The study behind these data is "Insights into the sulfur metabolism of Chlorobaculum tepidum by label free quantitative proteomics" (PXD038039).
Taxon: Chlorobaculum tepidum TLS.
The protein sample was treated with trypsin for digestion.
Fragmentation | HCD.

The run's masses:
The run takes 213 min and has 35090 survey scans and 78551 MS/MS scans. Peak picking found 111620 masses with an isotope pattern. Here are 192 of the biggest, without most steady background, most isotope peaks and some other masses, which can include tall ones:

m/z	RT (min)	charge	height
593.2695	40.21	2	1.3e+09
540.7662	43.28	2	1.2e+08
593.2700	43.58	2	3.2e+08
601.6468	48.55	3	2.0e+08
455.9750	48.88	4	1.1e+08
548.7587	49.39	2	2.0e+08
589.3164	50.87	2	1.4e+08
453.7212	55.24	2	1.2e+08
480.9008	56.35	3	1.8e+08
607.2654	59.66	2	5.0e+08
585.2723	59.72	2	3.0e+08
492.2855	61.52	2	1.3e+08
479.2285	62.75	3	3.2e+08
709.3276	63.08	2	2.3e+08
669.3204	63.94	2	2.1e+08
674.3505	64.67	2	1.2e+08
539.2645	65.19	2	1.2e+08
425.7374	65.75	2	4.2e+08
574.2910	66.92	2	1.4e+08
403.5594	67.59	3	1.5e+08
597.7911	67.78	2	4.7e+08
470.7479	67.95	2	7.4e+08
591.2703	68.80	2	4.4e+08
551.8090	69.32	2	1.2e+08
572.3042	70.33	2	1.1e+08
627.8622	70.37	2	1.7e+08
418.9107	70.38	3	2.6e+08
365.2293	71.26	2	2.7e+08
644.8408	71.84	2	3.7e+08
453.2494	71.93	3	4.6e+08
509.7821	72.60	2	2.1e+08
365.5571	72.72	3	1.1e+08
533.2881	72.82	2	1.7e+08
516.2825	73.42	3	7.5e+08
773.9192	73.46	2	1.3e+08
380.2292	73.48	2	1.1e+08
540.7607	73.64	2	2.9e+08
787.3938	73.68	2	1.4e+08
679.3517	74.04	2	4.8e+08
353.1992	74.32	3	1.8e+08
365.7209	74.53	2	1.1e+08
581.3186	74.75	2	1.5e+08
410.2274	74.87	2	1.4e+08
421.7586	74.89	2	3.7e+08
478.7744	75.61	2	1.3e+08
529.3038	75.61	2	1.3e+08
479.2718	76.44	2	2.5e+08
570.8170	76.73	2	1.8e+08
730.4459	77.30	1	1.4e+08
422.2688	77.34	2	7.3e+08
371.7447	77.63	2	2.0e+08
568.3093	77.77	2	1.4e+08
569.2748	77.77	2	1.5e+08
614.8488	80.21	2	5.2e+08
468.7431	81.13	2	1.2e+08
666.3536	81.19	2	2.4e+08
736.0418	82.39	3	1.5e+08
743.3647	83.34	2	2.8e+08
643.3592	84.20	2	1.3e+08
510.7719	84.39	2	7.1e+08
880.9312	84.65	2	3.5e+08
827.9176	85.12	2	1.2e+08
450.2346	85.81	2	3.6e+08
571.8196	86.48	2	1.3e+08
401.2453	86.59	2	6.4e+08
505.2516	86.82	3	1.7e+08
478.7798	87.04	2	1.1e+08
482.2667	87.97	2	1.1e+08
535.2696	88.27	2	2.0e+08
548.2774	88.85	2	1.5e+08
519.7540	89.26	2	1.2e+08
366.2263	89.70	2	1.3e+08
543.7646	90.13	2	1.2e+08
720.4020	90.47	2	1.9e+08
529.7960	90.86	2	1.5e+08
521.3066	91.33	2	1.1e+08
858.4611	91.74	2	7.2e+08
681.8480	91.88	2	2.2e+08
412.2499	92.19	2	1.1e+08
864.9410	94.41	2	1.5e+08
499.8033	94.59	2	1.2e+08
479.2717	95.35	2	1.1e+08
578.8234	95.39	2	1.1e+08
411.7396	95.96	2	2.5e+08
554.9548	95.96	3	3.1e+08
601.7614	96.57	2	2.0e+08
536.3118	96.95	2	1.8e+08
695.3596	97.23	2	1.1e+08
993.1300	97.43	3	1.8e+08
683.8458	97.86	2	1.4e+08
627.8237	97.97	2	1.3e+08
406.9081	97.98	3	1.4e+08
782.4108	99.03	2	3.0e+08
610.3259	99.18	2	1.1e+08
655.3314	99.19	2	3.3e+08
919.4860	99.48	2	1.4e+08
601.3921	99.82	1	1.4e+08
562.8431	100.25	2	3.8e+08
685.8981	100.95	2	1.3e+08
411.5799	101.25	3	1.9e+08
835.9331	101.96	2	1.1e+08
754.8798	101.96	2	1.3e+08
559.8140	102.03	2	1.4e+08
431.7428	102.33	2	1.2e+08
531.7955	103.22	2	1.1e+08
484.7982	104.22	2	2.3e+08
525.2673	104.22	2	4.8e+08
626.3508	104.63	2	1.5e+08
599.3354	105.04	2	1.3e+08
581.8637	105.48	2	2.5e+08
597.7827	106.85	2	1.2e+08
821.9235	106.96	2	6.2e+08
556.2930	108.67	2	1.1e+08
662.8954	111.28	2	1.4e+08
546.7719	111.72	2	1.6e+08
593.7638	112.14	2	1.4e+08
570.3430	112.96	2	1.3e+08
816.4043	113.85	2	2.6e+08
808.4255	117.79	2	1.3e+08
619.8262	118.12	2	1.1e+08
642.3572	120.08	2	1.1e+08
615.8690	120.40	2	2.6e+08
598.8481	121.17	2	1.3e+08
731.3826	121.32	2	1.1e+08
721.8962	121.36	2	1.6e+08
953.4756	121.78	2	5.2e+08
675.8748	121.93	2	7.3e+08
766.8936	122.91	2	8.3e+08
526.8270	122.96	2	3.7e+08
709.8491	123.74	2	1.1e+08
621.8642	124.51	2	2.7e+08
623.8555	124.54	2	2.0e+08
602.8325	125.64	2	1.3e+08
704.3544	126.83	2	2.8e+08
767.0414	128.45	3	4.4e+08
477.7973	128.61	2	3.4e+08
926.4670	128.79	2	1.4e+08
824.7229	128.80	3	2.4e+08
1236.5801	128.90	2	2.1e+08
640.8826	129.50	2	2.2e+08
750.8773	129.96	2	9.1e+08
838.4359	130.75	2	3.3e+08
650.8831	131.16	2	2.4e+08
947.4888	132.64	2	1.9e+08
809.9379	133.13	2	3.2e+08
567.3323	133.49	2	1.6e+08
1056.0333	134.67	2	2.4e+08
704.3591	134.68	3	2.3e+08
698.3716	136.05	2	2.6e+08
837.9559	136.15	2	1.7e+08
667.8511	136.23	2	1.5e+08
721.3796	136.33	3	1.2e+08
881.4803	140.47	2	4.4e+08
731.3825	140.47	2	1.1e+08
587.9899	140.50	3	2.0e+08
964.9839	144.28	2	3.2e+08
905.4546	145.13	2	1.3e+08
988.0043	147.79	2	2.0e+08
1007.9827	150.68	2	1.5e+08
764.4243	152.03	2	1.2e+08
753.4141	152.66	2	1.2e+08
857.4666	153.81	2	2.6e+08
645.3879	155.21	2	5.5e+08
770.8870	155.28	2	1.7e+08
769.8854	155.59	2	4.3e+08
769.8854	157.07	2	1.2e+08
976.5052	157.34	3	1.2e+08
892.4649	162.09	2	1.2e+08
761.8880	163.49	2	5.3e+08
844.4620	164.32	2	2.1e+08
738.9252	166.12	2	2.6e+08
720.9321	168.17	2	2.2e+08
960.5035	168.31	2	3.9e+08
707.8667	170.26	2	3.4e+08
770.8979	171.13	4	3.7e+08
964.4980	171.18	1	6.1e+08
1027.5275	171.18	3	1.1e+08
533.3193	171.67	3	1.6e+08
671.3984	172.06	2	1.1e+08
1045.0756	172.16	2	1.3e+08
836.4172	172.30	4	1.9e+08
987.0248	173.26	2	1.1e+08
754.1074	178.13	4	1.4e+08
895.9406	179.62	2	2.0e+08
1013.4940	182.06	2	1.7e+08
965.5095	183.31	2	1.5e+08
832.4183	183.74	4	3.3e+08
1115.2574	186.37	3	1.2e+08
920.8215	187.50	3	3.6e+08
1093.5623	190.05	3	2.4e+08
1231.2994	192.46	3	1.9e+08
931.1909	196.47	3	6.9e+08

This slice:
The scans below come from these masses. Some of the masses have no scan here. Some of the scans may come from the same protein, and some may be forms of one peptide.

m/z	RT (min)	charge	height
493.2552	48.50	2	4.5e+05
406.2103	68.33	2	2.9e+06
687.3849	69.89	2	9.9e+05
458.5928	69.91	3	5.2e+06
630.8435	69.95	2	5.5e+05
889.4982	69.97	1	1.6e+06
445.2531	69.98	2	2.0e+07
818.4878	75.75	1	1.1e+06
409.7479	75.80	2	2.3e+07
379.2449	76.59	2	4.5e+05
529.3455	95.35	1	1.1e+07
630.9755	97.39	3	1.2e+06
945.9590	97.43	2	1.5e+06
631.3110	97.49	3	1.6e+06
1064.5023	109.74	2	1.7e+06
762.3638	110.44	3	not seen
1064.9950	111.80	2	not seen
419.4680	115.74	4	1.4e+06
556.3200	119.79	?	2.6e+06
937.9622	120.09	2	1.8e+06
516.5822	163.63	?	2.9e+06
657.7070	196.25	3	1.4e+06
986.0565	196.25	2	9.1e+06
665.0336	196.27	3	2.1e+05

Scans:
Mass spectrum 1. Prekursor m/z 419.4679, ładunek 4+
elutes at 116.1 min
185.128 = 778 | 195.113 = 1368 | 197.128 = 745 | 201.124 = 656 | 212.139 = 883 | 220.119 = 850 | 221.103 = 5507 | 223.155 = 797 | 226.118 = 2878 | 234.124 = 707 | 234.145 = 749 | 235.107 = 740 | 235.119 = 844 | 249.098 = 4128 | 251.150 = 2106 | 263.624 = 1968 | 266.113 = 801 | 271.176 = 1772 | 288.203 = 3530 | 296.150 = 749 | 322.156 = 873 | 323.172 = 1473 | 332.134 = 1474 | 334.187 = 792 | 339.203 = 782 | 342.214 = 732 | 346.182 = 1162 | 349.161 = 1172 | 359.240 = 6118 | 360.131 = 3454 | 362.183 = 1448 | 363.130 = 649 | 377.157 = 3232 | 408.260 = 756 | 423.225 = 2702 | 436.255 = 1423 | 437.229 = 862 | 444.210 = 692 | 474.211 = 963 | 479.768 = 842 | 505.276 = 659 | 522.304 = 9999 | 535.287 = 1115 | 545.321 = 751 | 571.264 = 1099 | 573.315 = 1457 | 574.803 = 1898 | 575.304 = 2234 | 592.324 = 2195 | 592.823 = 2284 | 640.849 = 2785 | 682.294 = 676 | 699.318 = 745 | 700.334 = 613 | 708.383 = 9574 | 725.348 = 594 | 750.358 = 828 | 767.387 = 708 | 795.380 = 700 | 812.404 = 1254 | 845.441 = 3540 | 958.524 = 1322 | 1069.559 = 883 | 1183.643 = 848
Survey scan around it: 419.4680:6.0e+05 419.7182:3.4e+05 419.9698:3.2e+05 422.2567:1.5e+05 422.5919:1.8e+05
Top hit: EQHPPQLHWYALR
Certainty: confident
Lower-ranked matches: none close
Peaks accounted for:
ion	m/z
internal AL	185.128
internal PP	195.113
internal LH-28	223.155
internal PQ	226.118
internal YA	235.107
internal HP	235.119
internal LH	251.150
y2-17	271.176
y2	288.203
internal PPQ	323.172
internal PQL	339.203
y3-17	342.214
y5-17^2	346.182
y3	359.240
b3-18	377.157
y6^2	423.225
internal PPQL	436.255
internal LHW	437.229
b4-18	474.211
y7^2	479.768
y4-17	505.276
y4	522.304
y8-17^2	535.287
b5-18	571.264
internal PPQLH	573.315
y9^2	592.324
y9^2 13C	592.823
y10^2	640.849
b6-18	699.318
y5	708.383
b7-18	812.404
y6	845.441
y7	958.524
y8-17	1069.559
y9	1183.643

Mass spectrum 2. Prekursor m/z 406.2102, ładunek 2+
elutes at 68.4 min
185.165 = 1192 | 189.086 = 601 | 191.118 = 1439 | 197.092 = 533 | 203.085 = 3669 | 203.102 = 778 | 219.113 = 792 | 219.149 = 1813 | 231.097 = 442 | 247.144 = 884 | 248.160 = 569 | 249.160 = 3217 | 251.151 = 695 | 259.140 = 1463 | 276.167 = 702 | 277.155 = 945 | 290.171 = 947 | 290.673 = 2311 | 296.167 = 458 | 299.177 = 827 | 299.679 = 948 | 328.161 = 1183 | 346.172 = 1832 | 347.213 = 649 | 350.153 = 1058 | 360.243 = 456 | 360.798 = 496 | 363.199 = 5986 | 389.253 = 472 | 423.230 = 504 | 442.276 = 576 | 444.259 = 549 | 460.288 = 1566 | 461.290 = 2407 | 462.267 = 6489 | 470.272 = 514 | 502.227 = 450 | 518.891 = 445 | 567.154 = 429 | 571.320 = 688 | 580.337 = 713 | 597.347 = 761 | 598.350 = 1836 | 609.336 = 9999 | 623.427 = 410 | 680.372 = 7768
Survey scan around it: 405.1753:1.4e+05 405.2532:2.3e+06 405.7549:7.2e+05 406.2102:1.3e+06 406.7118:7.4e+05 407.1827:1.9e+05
Top hit: MAFVSTR
Certainty: confident
Lower-ranked matches: none close
Peaks accounted for:
ion	m/z
internal ST	189.086
internal AF-28	191.118
b2	203.085
internal AF	219.113
internal FV-28	219.149
internal FV	247.144
y2-17	259.140
y2	276.167
y5-18^2	296.167
y3-17	346.172
b3	350.153
y3	363.199
y4-18	444.259
y4	462.267
y5	609.336
y6	680.372

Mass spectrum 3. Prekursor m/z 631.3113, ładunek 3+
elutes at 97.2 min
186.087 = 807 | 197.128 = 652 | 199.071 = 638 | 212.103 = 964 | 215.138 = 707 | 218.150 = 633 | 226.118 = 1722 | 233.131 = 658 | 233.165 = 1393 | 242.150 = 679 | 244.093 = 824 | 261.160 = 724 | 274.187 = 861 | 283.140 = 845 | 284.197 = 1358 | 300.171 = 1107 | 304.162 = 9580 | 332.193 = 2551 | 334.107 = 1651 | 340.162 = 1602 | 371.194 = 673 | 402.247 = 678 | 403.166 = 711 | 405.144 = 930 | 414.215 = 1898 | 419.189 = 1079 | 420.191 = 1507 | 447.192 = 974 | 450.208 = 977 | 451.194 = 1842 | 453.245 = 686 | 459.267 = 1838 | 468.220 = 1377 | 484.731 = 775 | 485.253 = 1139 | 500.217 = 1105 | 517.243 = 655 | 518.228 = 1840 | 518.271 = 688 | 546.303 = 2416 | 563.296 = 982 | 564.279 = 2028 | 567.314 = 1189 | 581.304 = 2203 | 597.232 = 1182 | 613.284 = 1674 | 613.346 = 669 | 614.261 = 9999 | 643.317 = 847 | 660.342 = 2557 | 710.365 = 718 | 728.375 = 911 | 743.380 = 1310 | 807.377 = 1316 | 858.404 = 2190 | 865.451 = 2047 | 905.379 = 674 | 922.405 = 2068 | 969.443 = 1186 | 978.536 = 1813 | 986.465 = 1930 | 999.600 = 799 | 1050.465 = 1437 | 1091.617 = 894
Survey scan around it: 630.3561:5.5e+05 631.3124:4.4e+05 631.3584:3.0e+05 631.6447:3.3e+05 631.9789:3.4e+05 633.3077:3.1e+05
Top hit: QGGPQIFIQDM[Oxidation]NSGQVR isolated at M+1
Certainty: confident
Lower-ranked matches: none close
Peaks accounted for:
ion	m/z
b2	186.087
internal GGP	212.103
y2	274.187
internal GPQ	283.140
b4	340.162
y3	402.247
b5-18	450.208
b5-17	451.194
y4	459.267
b5	468.220
y5	546.303
b6-18	563.296
b6-17	564.279
b6	581.304
y6-17	643.317
y6	660.342
b7-18	710.365
b7	728.375
y7-64	743.380
y7	807.377
y8-64	858.404
y8-17	905.379
y8	922.405
y9-64	986.465
y9	1050.465

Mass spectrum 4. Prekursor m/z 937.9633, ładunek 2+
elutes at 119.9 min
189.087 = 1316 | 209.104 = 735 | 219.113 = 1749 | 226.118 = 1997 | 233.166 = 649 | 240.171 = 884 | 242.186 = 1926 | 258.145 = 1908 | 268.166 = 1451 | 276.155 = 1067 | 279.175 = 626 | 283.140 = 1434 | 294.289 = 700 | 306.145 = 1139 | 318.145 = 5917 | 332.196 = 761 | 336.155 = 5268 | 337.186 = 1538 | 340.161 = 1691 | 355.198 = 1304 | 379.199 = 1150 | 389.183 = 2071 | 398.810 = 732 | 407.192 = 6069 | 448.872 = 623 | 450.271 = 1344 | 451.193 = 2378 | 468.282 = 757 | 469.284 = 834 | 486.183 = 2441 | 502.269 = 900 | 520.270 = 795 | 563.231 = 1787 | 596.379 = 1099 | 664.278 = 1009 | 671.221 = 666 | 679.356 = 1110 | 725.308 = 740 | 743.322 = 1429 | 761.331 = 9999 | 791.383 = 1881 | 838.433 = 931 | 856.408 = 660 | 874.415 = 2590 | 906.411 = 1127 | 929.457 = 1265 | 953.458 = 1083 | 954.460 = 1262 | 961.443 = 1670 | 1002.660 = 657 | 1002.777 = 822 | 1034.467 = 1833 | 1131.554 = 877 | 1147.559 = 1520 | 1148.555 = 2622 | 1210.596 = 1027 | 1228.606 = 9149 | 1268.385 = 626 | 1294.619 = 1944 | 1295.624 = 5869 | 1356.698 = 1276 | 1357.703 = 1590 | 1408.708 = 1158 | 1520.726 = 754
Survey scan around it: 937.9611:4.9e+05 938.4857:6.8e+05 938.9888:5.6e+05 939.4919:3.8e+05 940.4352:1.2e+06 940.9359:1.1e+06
Top hit: QGGPQIFIQDMNSGQVR
Certainty: fairly confident
Lower-ranked matches: none close
Peaks accounted for:
ion	m/z
b4	340.161
b5-17	451.193
y7	791.383
y8	906.411
precursor-17^2	929.457
y9	1034.467
y10	1147.559
y11	1294.619

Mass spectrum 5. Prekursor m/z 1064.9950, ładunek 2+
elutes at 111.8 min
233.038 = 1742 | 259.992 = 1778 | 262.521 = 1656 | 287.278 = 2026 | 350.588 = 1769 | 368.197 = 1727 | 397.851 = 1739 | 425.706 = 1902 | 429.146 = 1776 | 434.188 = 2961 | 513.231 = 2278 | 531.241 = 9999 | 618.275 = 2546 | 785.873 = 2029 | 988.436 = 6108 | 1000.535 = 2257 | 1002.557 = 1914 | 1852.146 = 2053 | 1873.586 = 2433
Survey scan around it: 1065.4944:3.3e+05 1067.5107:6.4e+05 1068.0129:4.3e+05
Top hit: LTYSGIYNTQPSWSPN[Deamidated]GDK
Certainty: tentative
Lower-ranked matches: none close
Peaks accounted for:
ion	m/z
y4	434.188
y5-18	513.231
y5	531.241
y6	618.275
y9	988.436

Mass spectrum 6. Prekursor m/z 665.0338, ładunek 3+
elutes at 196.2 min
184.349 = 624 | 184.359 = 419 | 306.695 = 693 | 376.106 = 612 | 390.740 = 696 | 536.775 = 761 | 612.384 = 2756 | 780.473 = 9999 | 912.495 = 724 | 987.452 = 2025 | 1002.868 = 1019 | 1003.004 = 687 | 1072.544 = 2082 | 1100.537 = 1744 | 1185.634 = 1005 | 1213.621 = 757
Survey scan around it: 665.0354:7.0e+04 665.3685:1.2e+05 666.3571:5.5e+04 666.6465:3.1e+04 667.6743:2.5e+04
Top hit: GLDFTGLFNLLPAPLNIR + a sodium ion in place of a proton (+21.982 Da) (site open)
Certainty: tentative
Lower-ranked matches: none close
Peaks accounted for:
ion	m/z
y5^2	306.695
y7^2	390.740
y5	612.384
y7	780.473
b9	987.452
a10	1072.544
b10	1100.537
a11	1185.634
b11	1213.621

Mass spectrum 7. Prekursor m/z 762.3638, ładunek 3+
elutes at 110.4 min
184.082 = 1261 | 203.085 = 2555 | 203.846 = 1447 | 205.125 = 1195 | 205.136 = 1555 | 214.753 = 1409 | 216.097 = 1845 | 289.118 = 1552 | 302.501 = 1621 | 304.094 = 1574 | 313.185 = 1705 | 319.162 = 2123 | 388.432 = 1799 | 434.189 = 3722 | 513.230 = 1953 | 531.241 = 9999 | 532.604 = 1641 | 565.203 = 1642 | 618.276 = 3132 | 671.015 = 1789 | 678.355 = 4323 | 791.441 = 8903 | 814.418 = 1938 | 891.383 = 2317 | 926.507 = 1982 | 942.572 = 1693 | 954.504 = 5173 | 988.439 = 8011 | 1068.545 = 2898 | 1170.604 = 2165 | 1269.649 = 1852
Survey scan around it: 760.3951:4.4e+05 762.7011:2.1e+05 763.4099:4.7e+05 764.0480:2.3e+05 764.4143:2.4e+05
Top hit: RLTYSGIYNTQPSWSPN[Deamidated]GDK
Certainty: confident
Lower-ranked matches: none close
Peaks accounted for:
ion	m/z
internal NT	216.097
y3	319.162
y4	434.189
y5-18	513.230
y5	531.241
y6	618.276
b6	678.355
b7	791.441
y8	891.383
a8	926.507
b8	954.504
y9	988.439
b9	1068.545

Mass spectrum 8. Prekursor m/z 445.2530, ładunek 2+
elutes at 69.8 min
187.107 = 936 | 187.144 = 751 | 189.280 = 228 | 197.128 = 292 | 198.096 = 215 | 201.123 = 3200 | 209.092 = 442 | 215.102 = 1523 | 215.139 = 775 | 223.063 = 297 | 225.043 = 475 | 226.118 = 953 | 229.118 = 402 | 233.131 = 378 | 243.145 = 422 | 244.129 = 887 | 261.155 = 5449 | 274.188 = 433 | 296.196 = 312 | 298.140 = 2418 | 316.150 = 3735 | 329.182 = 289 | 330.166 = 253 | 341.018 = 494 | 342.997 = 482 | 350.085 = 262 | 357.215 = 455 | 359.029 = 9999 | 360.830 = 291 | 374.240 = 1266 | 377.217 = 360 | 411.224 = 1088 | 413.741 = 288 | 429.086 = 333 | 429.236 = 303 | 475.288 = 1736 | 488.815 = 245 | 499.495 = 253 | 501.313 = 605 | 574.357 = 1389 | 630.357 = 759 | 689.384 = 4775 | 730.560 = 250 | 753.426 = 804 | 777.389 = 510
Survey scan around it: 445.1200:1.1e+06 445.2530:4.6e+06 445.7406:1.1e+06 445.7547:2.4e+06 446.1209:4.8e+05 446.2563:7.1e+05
Top hit: SLDVTINK
Certainty: confident
Lower-ranked matches: none close
Peaks accounted for:
ion	m/z
internal DV-28	187.107
internal TI-28	187.144
internal TI-18	197.128
b2	201.123
internal DV	215.102
internal TI	215.139
internal LD	229.118
y2-18	243.145
y2-17	244.129
y2	261.155
b3-18	298.140
b3	316.150
internal TIN	329.182
y3-17	357.215
y3	374.240
internal LDVT	429.236
y4	475.288
y5	574.357
y6	689.384

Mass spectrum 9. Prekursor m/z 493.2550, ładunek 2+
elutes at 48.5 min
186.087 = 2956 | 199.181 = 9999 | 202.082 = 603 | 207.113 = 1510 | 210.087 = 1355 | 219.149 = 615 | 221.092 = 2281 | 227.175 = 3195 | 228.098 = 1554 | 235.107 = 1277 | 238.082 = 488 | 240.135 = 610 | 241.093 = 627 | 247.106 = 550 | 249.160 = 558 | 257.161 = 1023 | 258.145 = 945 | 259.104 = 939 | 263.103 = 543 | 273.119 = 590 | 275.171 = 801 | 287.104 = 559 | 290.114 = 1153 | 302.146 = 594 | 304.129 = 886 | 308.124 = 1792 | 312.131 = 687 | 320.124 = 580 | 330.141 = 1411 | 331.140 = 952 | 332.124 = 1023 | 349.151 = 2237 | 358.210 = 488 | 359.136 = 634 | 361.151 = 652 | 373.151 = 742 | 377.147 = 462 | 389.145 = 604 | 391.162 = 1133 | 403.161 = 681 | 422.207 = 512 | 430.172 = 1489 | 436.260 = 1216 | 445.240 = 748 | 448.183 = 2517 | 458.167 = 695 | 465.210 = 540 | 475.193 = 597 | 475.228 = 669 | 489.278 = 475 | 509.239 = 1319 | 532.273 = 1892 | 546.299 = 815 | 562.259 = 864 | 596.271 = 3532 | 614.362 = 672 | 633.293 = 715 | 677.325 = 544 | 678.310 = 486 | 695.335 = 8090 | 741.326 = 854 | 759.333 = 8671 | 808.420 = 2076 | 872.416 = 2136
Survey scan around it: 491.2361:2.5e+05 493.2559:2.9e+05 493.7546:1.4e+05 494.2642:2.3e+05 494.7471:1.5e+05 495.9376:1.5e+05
Top hit: ILYSSM[Oxidation]QK
Certainty: confident
Lower-ranked matches: none close
Peaks accounted for:
ion	m/z
a2	199.181
b2	227.175
y2-18	257.161
y2-17	258.145
y2	275.171
y3-64	358.210
y3	422.207
y4-64	445.240
y4	509.239
y5-64	532.273
y5	596.271
y6-64	695.335
y6-18	741.326
y6	759.333
y7-64	808.420
y7	872.416

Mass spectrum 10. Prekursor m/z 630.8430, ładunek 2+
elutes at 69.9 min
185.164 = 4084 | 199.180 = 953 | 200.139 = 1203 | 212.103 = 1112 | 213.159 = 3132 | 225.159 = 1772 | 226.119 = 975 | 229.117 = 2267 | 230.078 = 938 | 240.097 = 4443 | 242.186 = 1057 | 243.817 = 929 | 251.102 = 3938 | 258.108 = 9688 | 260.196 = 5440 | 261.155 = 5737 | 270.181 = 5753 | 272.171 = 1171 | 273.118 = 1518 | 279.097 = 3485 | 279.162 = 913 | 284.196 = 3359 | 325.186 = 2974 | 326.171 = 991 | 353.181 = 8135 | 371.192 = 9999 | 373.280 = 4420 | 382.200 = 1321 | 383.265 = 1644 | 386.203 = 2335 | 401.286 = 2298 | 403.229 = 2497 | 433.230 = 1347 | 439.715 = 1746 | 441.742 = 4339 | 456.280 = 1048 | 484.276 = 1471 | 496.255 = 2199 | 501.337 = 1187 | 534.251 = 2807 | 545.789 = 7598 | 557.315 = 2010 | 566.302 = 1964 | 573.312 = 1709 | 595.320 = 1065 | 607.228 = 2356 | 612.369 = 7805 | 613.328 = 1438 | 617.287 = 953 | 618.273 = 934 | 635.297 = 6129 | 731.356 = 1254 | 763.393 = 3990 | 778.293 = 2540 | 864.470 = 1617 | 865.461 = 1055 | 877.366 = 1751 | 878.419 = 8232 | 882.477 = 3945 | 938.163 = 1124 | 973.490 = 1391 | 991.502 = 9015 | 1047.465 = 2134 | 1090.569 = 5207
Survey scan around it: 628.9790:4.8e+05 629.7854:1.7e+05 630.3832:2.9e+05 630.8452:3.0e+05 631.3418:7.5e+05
Top hit: AVVLDKTSADGGK
Certainty: confident
Lower-ranked matches: none close
Peaks accounted for:
ion	m/z
internal DGG	230.078
a3	242.186
y3	261.155
b3	270.181
y8^2	382.200
b4	383.265
y9^2	439.715
internal VLDK	456.280
y10^2	496.255
y6	534.251
y11^2	545.789
y12^2	595.320
y7-18	617.287
y7-17	618.273
y7	635.297
y8	763.393
y9	878.419
y10-18	973.490
y10	991.502
y11	1090.569

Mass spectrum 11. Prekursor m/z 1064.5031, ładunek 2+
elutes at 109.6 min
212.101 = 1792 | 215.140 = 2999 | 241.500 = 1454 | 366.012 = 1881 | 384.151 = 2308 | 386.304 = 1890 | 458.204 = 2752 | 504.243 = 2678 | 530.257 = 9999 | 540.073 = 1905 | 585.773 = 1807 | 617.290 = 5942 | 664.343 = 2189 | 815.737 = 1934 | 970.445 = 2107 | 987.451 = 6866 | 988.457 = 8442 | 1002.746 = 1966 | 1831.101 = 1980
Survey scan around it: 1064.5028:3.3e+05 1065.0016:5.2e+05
Top hit: LTYSGIYNTQPSWSPNGDK
Certainty: tentative
Lower-ranked matches: none close
Peaks accounted for:
ion	m/z
internal PN	212.101
b2	215.140
internal PNGD	384.151
internal PSWS	458.204
b5-18	504.243
y5	530.257
y6	617.290
y9-17	970.445
y9	987.451
y9 13C	988.457

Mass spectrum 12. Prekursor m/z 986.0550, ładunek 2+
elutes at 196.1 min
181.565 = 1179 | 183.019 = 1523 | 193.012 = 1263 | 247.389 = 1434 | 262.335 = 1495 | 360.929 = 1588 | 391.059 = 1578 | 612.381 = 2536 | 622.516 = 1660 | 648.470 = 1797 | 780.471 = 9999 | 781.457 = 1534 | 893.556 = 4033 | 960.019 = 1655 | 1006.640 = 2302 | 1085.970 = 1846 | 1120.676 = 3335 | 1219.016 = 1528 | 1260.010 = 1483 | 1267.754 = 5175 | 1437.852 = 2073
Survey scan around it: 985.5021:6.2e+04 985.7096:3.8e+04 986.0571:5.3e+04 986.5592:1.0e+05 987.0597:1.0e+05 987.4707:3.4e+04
Top hit: GLDFTGLFNLLPAPLNIR
Certainty: fairly confident
Lower-ranked matches: none close
Peaks accounted for:
ion	m/z
y5	612.381
y7	780.471
y8	893.556
y9	1006.640
y10	1120.676
y11	1267.754
y13	1437.852

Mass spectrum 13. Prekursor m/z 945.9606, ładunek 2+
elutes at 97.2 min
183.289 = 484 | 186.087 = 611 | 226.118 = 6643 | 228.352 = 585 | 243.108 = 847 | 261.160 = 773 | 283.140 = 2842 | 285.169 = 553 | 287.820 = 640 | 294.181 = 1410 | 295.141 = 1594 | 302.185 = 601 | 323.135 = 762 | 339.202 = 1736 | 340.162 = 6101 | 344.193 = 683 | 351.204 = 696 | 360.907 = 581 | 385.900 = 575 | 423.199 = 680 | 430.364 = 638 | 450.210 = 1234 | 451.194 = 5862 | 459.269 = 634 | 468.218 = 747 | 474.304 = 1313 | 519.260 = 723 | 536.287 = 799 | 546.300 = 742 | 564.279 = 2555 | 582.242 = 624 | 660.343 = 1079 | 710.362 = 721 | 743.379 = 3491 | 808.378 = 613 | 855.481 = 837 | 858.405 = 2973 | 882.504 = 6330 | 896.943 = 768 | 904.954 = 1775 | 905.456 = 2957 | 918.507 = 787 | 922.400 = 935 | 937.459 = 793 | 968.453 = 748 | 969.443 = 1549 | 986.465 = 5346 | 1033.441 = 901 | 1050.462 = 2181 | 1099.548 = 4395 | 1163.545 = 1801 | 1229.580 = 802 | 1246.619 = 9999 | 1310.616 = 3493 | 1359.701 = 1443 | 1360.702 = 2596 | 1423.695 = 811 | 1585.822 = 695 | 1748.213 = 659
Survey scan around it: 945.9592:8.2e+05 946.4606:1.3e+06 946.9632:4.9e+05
Relative to scan 4, this peptide measures about 15.99 Da heavier. The peaks in common include scan 4's b4. Shifted by that mass: that scan's y8 to 922.400, y9 to 1050.462, y10 to 1163.545, y11 to 1310.616.
Top hit: QGGPQIFIQDM[Oxidation]NSGQVR
Certainty: confident
Lower-ranked matches: none close
Peaks accounted for:
ion	m/z
b2	186.087
b3	243.108
internal GPQ	283.140
b4-17	323.135
internal PQI	339.202
b4	340.162
b5-18	450.210
b5-17	451.194
y4	459.269
b5	468.218
y5	546.300
b6-17	564.279
y6	660.343
b7-18	710.362
y7-64	743.379
y8-64	858.405
y8	922.400
y9-64	986.465
y9-17	1033.441
y9	1050.462
y10-64	1099.548
y10	1163.545
y11-64	1246.619
y11	1310.616
y12-64	1359.701
y12	1423.695

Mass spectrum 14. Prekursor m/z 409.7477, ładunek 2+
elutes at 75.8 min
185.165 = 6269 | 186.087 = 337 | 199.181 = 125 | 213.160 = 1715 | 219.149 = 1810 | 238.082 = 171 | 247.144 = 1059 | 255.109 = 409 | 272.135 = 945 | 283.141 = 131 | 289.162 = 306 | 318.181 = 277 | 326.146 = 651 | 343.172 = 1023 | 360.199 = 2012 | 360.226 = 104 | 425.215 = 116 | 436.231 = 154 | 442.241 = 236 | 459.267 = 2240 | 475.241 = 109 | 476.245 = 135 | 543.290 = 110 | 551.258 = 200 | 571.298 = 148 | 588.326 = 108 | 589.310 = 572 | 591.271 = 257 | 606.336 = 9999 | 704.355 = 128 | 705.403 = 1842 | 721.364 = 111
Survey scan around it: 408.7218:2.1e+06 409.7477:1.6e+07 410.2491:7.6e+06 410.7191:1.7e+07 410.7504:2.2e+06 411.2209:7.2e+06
Top hit: IVFVANR
Certainty: confident
Lower-ranked matches: none close
Peaks accounted for:
ion	m/z
a2	185.165
internal AN	186.087
b2	213.160
internal VF-28	219.149
internal VF	247.144
y2-17	272.135
y2	289.162
internal FVA	318.181
y3-17	343.172
y3	360.199
b3	360.226
y4-17	442.241
y4	459.267
y5-17	589.310
y5	606.336
y6	705.403

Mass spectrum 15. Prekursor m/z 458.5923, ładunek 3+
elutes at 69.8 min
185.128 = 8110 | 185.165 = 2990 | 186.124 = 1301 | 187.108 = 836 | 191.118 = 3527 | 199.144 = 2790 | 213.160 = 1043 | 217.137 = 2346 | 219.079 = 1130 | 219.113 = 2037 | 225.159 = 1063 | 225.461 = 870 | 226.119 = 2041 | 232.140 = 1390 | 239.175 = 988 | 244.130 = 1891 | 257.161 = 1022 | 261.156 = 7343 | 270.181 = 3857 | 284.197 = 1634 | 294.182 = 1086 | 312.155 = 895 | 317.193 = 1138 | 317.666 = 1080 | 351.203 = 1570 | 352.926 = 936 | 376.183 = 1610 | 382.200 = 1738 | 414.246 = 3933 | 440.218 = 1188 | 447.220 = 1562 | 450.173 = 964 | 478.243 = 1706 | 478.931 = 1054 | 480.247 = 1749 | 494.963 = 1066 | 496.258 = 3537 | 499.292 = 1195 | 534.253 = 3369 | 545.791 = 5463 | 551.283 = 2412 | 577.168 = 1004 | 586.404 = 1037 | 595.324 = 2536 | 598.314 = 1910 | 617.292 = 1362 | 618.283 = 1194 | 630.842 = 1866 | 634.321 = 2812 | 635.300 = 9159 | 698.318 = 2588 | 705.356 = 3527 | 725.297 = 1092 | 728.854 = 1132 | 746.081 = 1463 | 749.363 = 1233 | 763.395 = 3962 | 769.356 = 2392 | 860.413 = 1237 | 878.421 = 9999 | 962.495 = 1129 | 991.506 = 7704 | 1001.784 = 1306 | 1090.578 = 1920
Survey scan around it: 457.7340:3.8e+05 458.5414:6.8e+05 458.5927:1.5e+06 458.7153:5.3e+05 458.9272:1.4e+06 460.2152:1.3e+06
Against scan 10, the neutral mass is about 113.08 Da heavier. Shared peaks include that scan's y8, y8^2, y9, y10, y10^2, y11, y11^2 and y12^2.
Top hit: IAVVLDKTSADGGK
Certainty: confident
Lower-ranked matches: none close
Peaks accounted for:
ion	m/z
b2	185.128
internal VL-28	185.165
y2-18	186.124
y2-17	187.108
internal VV	199.144
internal VL	213.160
y3-17	244.130
y3	261.156
internal AVV	270.181
b3	284.197
y4	376.183
y8^2	382.200
y5	447.220
y10^2	496.258
y6	534.253
y11^2	545.791
y12^2	595.324
y7-18	617.292
y13^2	630.842
y7	635.300
y8	763.395
y9-18	860.413
y9	878.421
y10	991.506
y11	1090.578
Likely co-fragmented peptide: FAM[Oxidation]AEGFK [z=2] - b2 219.113, y2 294.182, y3 351.203, y4 480.247, y5 551.283, y6 698.318, y7 769.356

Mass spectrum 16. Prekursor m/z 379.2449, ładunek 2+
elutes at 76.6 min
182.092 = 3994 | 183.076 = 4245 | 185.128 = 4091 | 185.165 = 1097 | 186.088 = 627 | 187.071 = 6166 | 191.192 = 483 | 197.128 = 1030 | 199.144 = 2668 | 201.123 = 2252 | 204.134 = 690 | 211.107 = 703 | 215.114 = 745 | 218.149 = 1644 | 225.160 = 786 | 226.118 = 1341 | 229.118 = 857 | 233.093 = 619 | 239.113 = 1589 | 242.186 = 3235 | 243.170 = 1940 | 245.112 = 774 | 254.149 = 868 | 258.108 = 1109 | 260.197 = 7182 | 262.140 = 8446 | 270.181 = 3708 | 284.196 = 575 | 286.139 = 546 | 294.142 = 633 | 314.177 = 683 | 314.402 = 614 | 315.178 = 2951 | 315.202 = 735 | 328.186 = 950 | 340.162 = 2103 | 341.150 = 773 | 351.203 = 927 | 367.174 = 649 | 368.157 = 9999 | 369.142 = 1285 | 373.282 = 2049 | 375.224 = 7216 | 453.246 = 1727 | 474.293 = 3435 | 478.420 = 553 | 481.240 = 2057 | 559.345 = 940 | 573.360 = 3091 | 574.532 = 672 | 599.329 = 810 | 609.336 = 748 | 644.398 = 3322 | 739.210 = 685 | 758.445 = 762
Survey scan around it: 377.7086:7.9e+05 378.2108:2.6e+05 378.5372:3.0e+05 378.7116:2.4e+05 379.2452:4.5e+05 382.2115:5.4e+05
Against scan 15, this peptide measures about 616.28 Da lighter. The peaks in common include that scan's b2 and b3. Shifted by that mass: that scan's y9 to 262.140 (y2 here), y10 to 375.224 (y3 here), y11 to 474.293 (y4 here).
Top hit: IAVVLDK
Certainty: confident
Lower-ranked matches: none close
Peaks accounted for:
ion	m/z
b2	185.128
y2-17	245.112
y2	262.140
internal AVV	270.181
b3	284.196
internal VLD	328.186
y3	375.224
y4	474.293
y5	573.360
y6	644.398

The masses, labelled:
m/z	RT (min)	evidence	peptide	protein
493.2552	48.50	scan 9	ILYSSM[Oxidation]QK	CT0636
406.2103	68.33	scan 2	MAFVSTR	CT0636
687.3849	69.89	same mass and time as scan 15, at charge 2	IAVVLDKTSADGGK	CT0636
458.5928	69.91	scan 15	IAVVLDKTSADGGK	CT0636
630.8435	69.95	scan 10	AVVLDKTSADGGK	CT0636
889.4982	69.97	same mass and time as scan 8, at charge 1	SLDVTINK	CT0636
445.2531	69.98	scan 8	SLDVTINK	CT0636
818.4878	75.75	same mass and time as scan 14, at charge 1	IVFVANR	CT0636
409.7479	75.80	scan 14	IVFVANR	CT0636
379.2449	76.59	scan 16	IAVVLDK	CT0636
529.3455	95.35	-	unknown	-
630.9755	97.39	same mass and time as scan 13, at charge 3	QGGPQIFIQDM[Oxidation]NSGQVR	CT0636
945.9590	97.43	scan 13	QGGPQIFIQDM[Oxidation]NSGQVR	CT0636
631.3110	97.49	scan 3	QGGPQIFIQDM[Oxidation]NSGQVR isolated at M+1	CT0636
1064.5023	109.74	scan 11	LTYSGIYNTQPSWSPNGDK (uncertain)	CT0636, if the peptide is right
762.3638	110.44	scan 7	RLTYSGIYNTQPSWSPN[Deamidated]GDK	CT0636
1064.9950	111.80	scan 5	LTYSGIYNTQPSWSPN[Deamidated]GDK (only a guess)	CT0636, if the peptide is right
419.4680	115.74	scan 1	EQHPPQLHWYALR	nusG
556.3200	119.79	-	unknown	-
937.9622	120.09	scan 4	QGGPQIFIQDMNSGQVR	CT0636
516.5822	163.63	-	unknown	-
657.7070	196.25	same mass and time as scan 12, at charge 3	GLDFTGLFNLLPAPLNIR	CT0636
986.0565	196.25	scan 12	GLDFTGLFNLLPAPLNIR	CT0636
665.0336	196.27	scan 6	GLDFTGLFNLLPAPLNIR with a sodium ion in place of a proton (+21.982 Da) (unlocalised) (only a guess)	CT0636, if the peptide is right

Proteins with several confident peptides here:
- Scans 2, 3, 4, 7, 8, 9, 10, 12, 13, 14, 15 and 16: 10 peptides of Protein TolB homolog (CT0636, Q8KEQ0). These scans cover residues 44-57, 64-89, 173-179 and 304-355 of its 434 residues. Scans 5, 6 and 11 may belong here too.